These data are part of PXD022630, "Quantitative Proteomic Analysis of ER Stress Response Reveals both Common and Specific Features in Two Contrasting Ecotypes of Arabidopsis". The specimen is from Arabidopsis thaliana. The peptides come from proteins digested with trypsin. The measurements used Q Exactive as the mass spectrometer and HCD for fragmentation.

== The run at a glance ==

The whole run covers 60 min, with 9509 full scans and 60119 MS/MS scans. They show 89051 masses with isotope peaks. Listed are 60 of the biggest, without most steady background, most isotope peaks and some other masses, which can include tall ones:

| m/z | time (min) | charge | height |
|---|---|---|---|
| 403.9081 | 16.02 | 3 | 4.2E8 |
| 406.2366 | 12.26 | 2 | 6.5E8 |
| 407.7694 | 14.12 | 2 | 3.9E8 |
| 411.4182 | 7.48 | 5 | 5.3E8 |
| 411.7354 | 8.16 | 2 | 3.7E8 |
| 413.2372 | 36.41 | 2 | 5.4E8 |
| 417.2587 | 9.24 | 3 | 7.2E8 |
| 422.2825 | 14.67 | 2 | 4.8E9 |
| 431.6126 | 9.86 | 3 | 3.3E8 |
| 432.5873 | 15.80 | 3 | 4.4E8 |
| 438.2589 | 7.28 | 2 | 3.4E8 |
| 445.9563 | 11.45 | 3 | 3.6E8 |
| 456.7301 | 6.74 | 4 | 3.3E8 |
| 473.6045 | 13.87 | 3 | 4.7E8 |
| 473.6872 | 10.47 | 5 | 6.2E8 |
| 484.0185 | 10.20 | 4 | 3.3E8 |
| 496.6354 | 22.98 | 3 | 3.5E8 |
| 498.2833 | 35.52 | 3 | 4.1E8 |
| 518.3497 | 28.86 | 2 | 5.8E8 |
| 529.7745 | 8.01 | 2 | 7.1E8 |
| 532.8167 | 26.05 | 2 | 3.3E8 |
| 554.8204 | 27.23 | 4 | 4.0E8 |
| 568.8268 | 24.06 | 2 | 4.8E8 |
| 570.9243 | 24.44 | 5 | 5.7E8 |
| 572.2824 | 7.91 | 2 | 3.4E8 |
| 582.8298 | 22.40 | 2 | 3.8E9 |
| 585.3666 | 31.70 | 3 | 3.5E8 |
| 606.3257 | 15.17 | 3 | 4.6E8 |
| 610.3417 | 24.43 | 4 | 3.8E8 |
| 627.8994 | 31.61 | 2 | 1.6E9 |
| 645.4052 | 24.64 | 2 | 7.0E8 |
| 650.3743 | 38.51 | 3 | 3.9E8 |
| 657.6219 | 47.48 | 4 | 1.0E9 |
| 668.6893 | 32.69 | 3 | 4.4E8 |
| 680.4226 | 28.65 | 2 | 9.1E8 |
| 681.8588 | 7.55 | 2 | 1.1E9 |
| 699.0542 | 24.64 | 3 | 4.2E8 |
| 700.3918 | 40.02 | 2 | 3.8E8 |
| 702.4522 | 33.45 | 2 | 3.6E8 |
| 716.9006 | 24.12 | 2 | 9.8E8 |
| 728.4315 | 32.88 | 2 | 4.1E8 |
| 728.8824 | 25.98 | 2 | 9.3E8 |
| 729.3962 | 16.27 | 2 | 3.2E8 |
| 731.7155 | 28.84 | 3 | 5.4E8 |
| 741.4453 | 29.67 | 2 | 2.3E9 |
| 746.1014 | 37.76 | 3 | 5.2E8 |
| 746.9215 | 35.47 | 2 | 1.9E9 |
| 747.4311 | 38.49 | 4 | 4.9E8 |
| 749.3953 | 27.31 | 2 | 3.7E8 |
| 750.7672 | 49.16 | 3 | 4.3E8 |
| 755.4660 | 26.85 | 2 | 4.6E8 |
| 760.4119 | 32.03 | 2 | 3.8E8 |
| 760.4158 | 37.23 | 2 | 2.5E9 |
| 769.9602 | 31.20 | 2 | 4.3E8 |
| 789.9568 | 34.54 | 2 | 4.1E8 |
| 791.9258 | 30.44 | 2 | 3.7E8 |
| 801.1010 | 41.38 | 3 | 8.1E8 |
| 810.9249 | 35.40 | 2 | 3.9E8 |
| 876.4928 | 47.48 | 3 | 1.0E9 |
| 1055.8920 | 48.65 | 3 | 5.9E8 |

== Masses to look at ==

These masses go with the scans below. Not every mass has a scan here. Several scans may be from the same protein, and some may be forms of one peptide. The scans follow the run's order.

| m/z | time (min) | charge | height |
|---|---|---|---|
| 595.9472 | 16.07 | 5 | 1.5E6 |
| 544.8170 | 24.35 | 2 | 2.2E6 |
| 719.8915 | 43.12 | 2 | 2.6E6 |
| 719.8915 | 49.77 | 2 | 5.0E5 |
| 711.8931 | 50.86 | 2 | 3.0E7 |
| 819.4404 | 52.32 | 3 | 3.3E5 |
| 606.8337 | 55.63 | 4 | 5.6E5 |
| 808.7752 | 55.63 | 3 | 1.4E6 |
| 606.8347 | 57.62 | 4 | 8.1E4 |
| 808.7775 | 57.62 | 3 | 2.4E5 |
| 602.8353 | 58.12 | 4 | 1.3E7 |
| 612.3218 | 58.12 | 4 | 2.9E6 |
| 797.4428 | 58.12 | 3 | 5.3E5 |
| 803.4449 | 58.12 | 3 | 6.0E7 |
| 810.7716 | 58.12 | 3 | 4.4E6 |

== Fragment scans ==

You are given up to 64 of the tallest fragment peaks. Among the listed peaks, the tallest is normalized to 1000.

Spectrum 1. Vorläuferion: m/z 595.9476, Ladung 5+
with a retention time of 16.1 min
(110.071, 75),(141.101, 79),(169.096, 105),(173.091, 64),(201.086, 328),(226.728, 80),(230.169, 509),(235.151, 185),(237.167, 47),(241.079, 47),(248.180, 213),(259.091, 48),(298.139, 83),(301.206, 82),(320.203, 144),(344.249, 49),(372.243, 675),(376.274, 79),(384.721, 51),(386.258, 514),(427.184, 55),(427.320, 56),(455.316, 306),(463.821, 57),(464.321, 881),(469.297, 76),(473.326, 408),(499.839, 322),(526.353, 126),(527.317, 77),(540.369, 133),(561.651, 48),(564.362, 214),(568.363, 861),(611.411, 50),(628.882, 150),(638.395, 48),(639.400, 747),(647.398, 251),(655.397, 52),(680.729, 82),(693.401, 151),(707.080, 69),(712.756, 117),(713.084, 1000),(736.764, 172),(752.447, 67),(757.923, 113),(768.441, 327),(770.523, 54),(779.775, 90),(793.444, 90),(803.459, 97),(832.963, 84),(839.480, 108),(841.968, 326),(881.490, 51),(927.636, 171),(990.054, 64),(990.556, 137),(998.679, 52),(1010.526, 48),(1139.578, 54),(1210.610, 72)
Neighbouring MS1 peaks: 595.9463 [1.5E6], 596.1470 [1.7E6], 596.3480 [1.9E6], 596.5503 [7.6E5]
Assignment: (tmt)-AAPVAEAPK(tmt)PAEEEEAPK(tmt)PK(tmt) (very high)
Ion assignments:
y_13³⁺ 713.084
y_4²⁺ 464.321
b_4 568.363
b_5 639.400
b_2 372.243
tag ion 230.169
y_2 473.326
int(AE) 201.086
b_6 768.441
y_11²⁺ 841.968
y_5²⁺ 499.839
y_2-H2O 455.316
b_9²⁺ 647.398
y_6²⁺ 564.362
y_14³⁺ 736.764
y_4 927.636
y_8²⁺ 693.401
y_7²⁺ 628.882
a_4 540.369
int(APK(tmt)) 526.353
y_9²⁺ 757.923
b_7 839.480
int(AP) 169.096
y_16³⁺ 803.459
y_10²⁺ 793.444
y_15³⁺ 779.775
y_11-H2O²⁺ 832.963
int(EAP) 298.139
b_1 301.206
y_12³⁺ 680.729
int(AP-CO) 141.101
y_1 376.274
b_3 469.297
int(PK(tmt)PAE) 752.447
int(AE-CO) 173.091
int(PAEE) 427.184
y_5 998.679
int(EAPK(tmt)) 655.397
int(PK(tmt)PAEE) 881.490
a_5 611.411
a_2 344.249
int(EE) 259.091
b_9-H2O²⁺ 638.395
y_11³⁺ 561.651
int(EE-H2O) 241.079
y_2²⁺ 237.167

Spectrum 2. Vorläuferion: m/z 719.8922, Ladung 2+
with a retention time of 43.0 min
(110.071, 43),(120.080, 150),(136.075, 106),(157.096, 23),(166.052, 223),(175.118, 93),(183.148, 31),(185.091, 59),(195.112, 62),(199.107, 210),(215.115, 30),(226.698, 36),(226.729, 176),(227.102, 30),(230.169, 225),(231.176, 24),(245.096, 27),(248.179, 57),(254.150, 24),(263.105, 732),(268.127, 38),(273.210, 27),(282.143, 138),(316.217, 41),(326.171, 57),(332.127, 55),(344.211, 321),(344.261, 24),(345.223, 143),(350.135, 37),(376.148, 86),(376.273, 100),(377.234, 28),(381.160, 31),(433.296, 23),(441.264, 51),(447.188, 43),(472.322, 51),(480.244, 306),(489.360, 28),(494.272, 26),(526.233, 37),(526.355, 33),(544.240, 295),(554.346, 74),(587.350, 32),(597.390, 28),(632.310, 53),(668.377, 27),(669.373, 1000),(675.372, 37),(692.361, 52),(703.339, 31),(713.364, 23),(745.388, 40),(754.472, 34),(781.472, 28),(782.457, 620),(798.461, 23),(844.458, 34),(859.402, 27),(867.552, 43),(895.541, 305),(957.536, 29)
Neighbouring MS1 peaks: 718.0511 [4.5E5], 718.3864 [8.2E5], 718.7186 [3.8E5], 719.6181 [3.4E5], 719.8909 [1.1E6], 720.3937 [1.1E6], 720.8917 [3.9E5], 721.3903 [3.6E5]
Assignment: (tmt)-NPLDLLPPSPM(ox) (very high)
Ion assignments:
b_4 669.373
y_2 263.105
b_5 782.457
b_1 344.211
y_5-CH4SO 480.244
b_6 895.541
y_5 544.240
tag ion 230.169
y_1 166.052
y_2-CH4SO 199.107
int(PPS) 282.143
b_3 554.346
int(PP) 195.112
int(PS) 185.091
int(PLD) 326.171
y_3-H2O 332.127
b_2 441.264
y_4 447.188
a_6 867.552
a_1 316.217
y_3 350.135
y_5-H2O 526.233
a_5 754.472
a_3 526.355
y_2-H2O 245.096
tag ion iso1 231.176
int(PS-CO) 157.096

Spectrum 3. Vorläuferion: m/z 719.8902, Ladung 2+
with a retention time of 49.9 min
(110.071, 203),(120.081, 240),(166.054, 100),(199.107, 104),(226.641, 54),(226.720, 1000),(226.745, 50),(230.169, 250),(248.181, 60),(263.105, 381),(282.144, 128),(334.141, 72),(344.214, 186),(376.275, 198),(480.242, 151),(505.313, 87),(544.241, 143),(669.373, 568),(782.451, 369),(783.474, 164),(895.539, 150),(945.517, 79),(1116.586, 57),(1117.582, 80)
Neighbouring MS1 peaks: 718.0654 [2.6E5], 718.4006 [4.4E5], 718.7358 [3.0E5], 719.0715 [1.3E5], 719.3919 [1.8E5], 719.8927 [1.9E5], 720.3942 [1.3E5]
Same precursor as scan 2, but 7 min later. Shared peaks include that scan's b_1, b_4, b_5, b_6, y_1, y_2 and y_5.
Assignment: (tmt)-NPLDLLPPSPM(ox) (very high)
Ion assignments:
b_4 669.373
y_2 263.105
b_5 782.451
tag ion 230.169
b_1 344.214
y_5-CH4SO 480.242
b_6 895.539
y_5 544.241
int(PPS) 282.144
y_2-CH4SO 199.107
y_1 166.054

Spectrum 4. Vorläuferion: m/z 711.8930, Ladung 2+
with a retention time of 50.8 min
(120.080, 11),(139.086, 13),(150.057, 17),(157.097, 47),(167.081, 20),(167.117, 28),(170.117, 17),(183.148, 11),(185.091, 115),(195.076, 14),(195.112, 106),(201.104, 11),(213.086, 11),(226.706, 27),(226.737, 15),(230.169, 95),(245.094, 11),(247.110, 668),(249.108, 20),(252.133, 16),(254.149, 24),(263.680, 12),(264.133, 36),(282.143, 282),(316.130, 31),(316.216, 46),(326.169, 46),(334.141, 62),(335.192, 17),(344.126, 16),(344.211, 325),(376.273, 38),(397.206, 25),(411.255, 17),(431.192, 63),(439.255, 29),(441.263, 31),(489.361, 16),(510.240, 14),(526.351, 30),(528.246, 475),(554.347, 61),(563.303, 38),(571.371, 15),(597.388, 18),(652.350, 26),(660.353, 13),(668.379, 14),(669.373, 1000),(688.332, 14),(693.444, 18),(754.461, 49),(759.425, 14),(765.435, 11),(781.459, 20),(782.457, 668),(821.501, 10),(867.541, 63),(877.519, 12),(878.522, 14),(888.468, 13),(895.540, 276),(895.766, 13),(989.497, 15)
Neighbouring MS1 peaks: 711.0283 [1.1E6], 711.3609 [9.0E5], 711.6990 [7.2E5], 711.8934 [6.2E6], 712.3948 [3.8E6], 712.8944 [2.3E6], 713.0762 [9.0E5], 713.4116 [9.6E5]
Relative to scan 3, this peptide measures about 15.99 Da lighter. The peaks in common include scan 3's b_1, b_4, b_5 and b_6. Shifted by that mass: scan 3's y_1 to 150.057, y_2 to 247.110, y_5 to 528.246.
Assignment: (tmt)-NPLDLLPPSPM (very high)
Ion assignments:
b_4 669.373
y_2 247.110
b_5 782.457
y_5 528.246
b_1 344.211
int(PPS) 282.143
b_6 895.540
int(PS) 185.091
int(PP) 195.112
tag ion 230.169
y_4 431.192
a_6 867.541
y_3 334.141
b_3 554.347
a_5 754.461
int(PS-CO) 157.097
int(PLD) 326.169
a_1 316.216
int(PPS-H2O) 264.133
y_3-H2O 316.130
b_2 441.263
a_3 526.351
int(PLDL) 439.255
int(PP-CO) 167.117
b_4-NH3 652.350
int(PS-H2O) 167.081
y_1 150.057
b_6-NH3 878.522
y_5-H2O 510.240
b_5-NH3 765.435

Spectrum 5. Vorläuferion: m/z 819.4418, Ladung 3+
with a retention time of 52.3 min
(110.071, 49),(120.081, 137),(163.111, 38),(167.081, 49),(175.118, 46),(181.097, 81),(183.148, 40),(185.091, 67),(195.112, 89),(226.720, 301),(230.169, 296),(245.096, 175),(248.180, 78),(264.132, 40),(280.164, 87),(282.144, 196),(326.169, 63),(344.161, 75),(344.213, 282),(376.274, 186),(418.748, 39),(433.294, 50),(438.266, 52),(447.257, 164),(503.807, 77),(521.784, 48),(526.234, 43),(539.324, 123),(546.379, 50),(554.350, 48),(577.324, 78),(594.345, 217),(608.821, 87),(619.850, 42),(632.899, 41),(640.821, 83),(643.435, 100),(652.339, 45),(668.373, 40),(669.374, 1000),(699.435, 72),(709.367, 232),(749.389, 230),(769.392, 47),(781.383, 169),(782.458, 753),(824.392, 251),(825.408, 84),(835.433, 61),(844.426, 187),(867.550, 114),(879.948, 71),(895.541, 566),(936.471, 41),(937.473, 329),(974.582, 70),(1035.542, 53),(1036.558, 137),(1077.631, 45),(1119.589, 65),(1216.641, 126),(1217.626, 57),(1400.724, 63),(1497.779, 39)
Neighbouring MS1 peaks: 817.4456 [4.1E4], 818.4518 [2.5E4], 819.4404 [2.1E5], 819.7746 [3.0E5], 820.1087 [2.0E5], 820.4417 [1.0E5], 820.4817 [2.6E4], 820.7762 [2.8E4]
Relative to scan 2, this peptide measures about 1017.53 Da heavier. Shared peaks include that scan's b_1, b_3, b_4, b_5 and b_6.
Assignment: (tmt)-NPLDLLPPSPM(ox)VLDDW(diox)K(tmt) (high)
Ion assignments:
b_4 669.374
b_5 782.458
b_6 895.541
y_5 937.473
tag ion 230.169
b_1 344.213
y_4 824.392
y_3 709.367
y_11-CH4SO²⁺ 749.389
y_2 594.345
int(PPS) 282.144
y_1 376.274
int(PM(ox)) 245.096
y_11²⁺ 781.383
y_6 1036.558
y_8-CH4SO 1216.641
a_6 867.550
int(PP) 195.112
y_8-CH4SO²⁺ 608.821
y_4 iso1 825.408
y_8²⁺ 640.821
y_2-NH3 577.324
int(PM(ox)V) 344.161
b_7-H2O 974.582
int(PS) 185.091
y_7-CH4SO 1119.589
int(PLD) 326.169
y_10-CH4SO 1400.724
y_8-CH4SO iso1 1217.626
int(PS-H2O) 167.081
b_3 554.350
b_4-NH3 652.339
int(PPSPM(ox)) 526.234
int(PPS-H2O) 264.132
y_11-CH4SO 1497.779

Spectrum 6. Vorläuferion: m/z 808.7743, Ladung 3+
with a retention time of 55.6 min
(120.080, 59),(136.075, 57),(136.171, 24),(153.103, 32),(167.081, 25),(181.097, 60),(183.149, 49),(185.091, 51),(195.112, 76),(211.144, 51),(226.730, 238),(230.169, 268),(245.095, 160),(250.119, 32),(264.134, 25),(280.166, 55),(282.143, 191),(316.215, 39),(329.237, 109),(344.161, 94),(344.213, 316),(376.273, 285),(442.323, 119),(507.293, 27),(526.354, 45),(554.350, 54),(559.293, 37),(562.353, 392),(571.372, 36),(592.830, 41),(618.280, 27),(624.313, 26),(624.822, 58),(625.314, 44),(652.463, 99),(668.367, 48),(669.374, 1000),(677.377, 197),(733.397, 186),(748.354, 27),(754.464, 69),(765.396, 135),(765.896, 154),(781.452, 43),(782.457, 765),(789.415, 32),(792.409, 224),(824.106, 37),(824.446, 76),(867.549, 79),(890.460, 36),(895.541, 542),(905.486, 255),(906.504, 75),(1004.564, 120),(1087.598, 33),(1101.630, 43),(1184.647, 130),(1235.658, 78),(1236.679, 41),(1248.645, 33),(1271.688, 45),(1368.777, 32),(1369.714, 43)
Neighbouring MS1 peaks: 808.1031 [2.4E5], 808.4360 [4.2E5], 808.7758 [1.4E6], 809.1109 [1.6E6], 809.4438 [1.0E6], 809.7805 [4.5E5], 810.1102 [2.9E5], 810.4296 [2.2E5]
Relative to scan 5, this peptide measures about 32.00 Da lighter. Recurring here: that scan's b_1, b_3, b_4, b_5, b_6 and y_1. Shifted by that mass, divided by the ion's charge: scan 5's y_2 to 562.353, y_3 to 677.377, y_5 to 905.486, y_6 to 1004.564, y_8²⁺ to 624.822.
Assignment: (tmt)-NPLDLLPPSPM(ox)VLDDWK(tmt) (very high)
Ion assignments:
b_4 669.374
b_5 782.457
b_6 895.541
y_2 562.353
b_1 344.213
y_1 376.273
tag ion 230.169
y_5 905.486
y_4 792.409
y_3 677.377
int(PPS) 282.143
y_11-CH4SO²⁺ 733.397
int(PM(ox)) 245.095
y_11²⁺ iso1 765.896
y_11²⁺ 765.396
y_8-CH4SO 1184.647
y_6 1004.564
int(PM(ox)V) 344.161
a_6 867.549
int(PP) 195.112
y_5 iso1 906.504
a_5 754.464
y_8²⁺ 624.822
b_3 554.350
int(PL) 211.144
int(PS) 185.091
int(PL-CO) 183.149
y_9-CH4SO 1271.688
a_3 526.354
y_8²⁺ iso1 625.314
y_8-CH4SO²⁺ 592.830
a_1 316.215
y_8 1248.645
y_7-CH4SO 1087.598
int(PS-H2O) 167.081
int(PPS-H2O) 264.134

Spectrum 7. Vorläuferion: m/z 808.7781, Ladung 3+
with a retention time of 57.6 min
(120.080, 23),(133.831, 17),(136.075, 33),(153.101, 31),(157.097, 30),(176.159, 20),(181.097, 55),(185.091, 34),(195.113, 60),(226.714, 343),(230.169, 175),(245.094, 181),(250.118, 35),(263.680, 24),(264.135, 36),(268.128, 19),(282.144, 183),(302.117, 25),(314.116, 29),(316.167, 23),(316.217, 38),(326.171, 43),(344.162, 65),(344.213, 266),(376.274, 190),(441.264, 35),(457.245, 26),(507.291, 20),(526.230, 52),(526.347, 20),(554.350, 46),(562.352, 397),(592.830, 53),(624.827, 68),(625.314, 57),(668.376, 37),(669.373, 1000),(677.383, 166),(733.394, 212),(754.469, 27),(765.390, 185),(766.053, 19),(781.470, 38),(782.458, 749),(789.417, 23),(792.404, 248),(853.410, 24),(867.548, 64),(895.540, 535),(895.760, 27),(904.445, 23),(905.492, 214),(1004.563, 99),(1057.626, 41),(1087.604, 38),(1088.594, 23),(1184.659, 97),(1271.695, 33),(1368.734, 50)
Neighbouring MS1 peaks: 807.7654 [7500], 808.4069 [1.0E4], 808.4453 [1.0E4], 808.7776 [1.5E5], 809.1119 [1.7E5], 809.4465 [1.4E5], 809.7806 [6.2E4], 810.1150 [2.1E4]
Same precursor as scan 6, but 2 min later. The peaks in common include scan 6's y_1, y_2, y_3, y_4, y_5, y_6, y_8²⁺ and y_11²⁺.
Assignment: (tmt)-NPLDLLPPSPM(ox)VLDDWK(tmt) (very high)
Ion assignments:
b_4 669.373
b_5 782.458
b_6 895.540
y_2 562.352
b_1 344.213
y_4 792.404
y_5 905.492
y_11-CH4SO²⁺ 733.394
y_1 376.274
y_11²⁺ 765.390
int(PPS) 282.144
int(PM(ox)) 245.094
tag ion 230.169
y_3 677.383
y_6 1004.563
y_8-CH4SO 1184.659
y_8²⁺ 624.827
int(PM(ox)V) 344.162
a_6 867.548
int(PP) 195.113
y_8-CH4SO²⁺ 592.830
int(PPSPM(ox)) 526.230
y_10-CH4SO 1368.734
b_3 554.350
int(PLD) 326.171
y_7-CH4SO 1087.604
a_1 316.217
int(PPS-H2O) 264.135
b_2 441.264
int(PS) 185.091
y_9-CH4SO 1271.695
int(PS-CO) 157.097
a_5 754.469
int(PM(ox)VL) 457.245
int(DW) 302.117
y_7-CH4SO iso1 1088.594
a_3 526.347

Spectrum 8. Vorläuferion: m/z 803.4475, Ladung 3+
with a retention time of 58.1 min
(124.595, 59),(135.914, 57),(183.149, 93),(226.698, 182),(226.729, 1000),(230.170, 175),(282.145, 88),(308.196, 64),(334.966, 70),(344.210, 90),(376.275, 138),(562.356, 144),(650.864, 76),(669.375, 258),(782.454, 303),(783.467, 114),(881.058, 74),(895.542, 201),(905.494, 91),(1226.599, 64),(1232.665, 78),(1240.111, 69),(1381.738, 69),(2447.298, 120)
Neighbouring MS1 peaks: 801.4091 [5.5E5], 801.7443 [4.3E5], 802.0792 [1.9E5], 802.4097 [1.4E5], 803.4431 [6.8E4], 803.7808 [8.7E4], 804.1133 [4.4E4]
Relative to scan 6, the neutral mass is about 15.98 Da lighter. The peaks in common include scan 6's b_1, b_4, b_5, b_6, y_1, y_2 and y_5. Moved by the same mass: that scan's y_8 to 1232.665.
Assignment: (tmt)-NPLDLLPPSPMVLDDWK(tmt) (very high)
Ion assignments:
b_5 782.454
b_4 669.375
b_6 895.542
tag ion 230.170
y_2 562.356
y_1 376.275
b_5 iso1 783.467
y_5 905.494
b_1 344.210
int(PPS) 282.145
y_8 1232.665
int(LPP) 308.196

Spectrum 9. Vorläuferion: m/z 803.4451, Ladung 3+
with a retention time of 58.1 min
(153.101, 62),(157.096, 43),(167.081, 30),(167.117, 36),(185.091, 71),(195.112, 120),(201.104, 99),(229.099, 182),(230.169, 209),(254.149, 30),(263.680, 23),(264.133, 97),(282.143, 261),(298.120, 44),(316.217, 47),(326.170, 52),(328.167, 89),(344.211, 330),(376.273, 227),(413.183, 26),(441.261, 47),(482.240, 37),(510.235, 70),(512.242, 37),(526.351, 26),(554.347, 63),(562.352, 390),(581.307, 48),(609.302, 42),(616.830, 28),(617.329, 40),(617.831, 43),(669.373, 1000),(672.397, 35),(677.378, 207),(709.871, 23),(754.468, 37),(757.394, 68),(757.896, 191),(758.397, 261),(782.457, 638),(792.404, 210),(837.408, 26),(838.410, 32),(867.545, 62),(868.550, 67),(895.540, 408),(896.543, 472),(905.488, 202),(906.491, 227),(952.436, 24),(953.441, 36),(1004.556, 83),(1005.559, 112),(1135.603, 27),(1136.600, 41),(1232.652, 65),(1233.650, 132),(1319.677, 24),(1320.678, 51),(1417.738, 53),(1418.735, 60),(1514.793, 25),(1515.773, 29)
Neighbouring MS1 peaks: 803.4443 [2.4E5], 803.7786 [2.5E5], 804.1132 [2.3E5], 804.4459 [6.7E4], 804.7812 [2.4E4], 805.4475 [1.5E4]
Same precursor as scan 8 and at about the same time. Shared peaks include scan 8's b_1, b_4, b_5, b_6, y_1, y_2, y_5 and y_8.
Assignment: (tmt)-NPLDLLPPSPMVLDDWK(tmt) (very high)
Ion assignments:
b_4 669.373
b_5 782.457
b_6 895.540
y_2 562.352
b_1 344.211
int(PPS) 282.143
y_1 376.273
y_5 iso1 906.491
y_4 792.404
tag ion 230.169
y_3 677.378
y_5 905.488
int(PM) 229.099
int(PP) 195.112
int(PM-CO) 201.104
int(PPS-H2O) 264.133
int(PMV) 328.167
y_6 1004.556
int(PS) 185.091
int(PPSPM) 510.235
y_11²⁺ 757.394
a_6 iso1 868.550
y_8 1232.652
b_3 554.347
a_6 867.545
int(PLD) 326.170
a_1 316.217
b_2 441.261
y_8²⁺ iso2 617.831
int(PS-CO) 157.096
int(PPSPMV) 609.302
y_8²⁺ iso1 617.329
a_5 754.468
int(PP-CO) 167.117
int(PS-H2O) 167.081
y_8²⁺ 616.830
y_7 1135.603
a_3 526.351
int(PSPM) 413.183
y_9 1319.677

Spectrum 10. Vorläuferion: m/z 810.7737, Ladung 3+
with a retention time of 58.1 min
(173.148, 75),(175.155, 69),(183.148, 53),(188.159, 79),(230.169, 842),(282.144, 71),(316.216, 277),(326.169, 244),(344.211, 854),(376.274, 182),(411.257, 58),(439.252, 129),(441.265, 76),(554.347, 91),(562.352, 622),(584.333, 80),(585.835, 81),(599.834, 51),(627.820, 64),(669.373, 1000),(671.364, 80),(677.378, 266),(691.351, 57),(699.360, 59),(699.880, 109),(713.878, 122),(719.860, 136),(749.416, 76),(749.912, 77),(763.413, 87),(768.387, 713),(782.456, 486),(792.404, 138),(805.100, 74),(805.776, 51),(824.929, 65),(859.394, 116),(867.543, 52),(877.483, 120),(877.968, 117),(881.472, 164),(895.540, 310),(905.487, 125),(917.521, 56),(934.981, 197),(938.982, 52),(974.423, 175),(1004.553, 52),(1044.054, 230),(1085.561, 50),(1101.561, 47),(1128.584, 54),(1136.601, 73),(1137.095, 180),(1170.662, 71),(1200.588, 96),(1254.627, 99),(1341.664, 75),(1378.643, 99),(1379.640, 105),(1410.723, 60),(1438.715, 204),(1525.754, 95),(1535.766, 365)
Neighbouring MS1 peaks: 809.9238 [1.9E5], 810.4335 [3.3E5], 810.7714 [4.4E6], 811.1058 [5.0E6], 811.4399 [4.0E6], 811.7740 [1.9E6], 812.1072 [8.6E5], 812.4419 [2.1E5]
Assignment: no peptide assigned

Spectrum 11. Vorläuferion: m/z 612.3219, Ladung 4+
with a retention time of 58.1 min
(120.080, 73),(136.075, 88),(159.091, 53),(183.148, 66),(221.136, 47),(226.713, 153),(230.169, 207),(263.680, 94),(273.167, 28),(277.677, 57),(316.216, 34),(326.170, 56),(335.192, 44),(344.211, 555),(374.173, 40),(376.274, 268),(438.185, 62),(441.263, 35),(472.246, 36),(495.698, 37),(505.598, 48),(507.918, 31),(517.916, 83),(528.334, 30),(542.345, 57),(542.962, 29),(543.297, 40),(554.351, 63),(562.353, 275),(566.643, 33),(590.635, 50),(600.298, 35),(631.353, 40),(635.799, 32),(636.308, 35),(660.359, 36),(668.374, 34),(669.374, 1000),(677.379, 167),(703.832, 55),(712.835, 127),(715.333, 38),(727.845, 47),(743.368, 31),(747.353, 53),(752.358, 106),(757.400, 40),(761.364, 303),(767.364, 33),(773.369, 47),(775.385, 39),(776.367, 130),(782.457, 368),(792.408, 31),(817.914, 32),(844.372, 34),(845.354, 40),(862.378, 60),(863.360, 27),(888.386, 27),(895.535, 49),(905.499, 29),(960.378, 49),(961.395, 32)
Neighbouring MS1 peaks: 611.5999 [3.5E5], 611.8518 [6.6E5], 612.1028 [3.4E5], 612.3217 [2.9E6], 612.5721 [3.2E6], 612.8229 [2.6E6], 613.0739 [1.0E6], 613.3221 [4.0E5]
Assignment: no peptide assigned

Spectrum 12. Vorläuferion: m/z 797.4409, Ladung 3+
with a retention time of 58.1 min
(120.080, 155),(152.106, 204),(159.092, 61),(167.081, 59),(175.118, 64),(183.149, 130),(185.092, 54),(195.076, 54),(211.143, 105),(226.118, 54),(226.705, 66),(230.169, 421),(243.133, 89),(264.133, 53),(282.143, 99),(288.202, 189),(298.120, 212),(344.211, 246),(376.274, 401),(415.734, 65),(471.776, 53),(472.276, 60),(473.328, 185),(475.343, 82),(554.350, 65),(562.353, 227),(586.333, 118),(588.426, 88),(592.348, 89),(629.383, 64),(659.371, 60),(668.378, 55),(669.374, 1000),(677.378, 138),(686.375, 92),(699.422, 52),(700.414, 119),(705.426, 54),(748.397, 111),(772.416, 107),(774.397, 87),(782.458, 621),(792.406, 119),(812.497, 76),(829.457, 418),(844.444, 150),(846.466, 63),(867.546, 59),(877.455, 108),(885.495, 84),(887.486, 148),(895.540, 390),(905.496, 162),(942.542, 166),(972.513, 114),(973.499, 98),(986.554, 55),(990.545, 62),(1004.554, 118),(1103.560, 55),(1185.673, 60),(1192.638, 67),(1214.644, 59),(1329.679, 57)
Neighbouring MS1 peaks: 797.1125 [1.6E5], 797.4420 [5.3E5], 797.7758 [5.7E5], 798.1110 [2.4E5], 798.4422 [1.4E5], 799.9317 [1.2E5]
Assignment: unassigned

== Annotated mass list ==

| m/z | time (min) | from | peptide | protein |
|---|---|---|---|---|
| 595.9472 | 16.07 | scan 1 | (tmt)-AAPVAEAPK(tmt)PAEEEEAPK(tmt)PK(tmt) | At1g57720 |
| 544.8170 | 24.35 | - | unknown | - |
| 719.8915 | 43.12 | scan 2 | (tmt)-NPLDLLPPSPM(ox) | At1g57720 (or a close relative) |
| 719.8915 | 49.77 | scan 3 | (tmt)-NPLDLLPPSPM(ox) | At1g57720 (or a close relative) |
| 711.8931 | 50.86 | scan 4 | (tmt)-NPLDLLPPSPM | At1g57720 (or a close relative) |
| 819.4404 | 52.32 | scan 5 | (tmt)-NPLDLLPPSPM(ox)VLDDW(diox)K(tmt) | At1g57720 (or a close relative) |
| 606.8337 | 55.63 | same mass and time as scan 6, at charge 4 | (tmt)-NPLDLLPPSPM(ox)VLDDWK(tmt) | At1g57720 (or a close relative) |
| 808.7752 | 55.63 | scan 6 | (tmt)-NPLDLLPPSPM(ox)VLDDWK(tmt) | At1g57720 (or a close relative) |
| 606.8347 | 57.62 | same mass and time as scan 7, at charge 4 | (tmt)-NPLDLLPPSPM(ox)VLDDWK(tmt) | At1g57720 (or a close relative) |
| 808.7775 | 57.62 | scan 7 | (tmt)-NPLDLLPPSPM(ox)VLDDWK(tmt) | At1g57720 (or a close relative) |
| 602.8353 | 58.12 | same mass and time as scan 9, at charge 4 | (tmt)-NPLDLLPPSPMVLDDWK(tmt) | At1g57720 (or a close relative) |
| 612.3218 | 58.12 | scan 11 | unknown | - |
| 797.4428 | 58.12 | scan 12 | unknown | - |
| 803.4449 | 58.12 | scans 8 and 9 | (tmt)-NPLDLLPPSPMVLDDWK(tmt) | At1g57720 (or a close relative) |
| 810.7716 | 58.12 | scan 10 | unknown | - |

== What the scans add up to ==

- Scans 1, 2, 3, 4, 5, 6, 7, 8 and 9: 3 peptides of Probable elongation factor 1-gamma 2 (At1g57720, Q9FVT2). These scans cover residues 233-252 and 255-271 of its 413 residues. 2 of the peptides could also come from a close relative.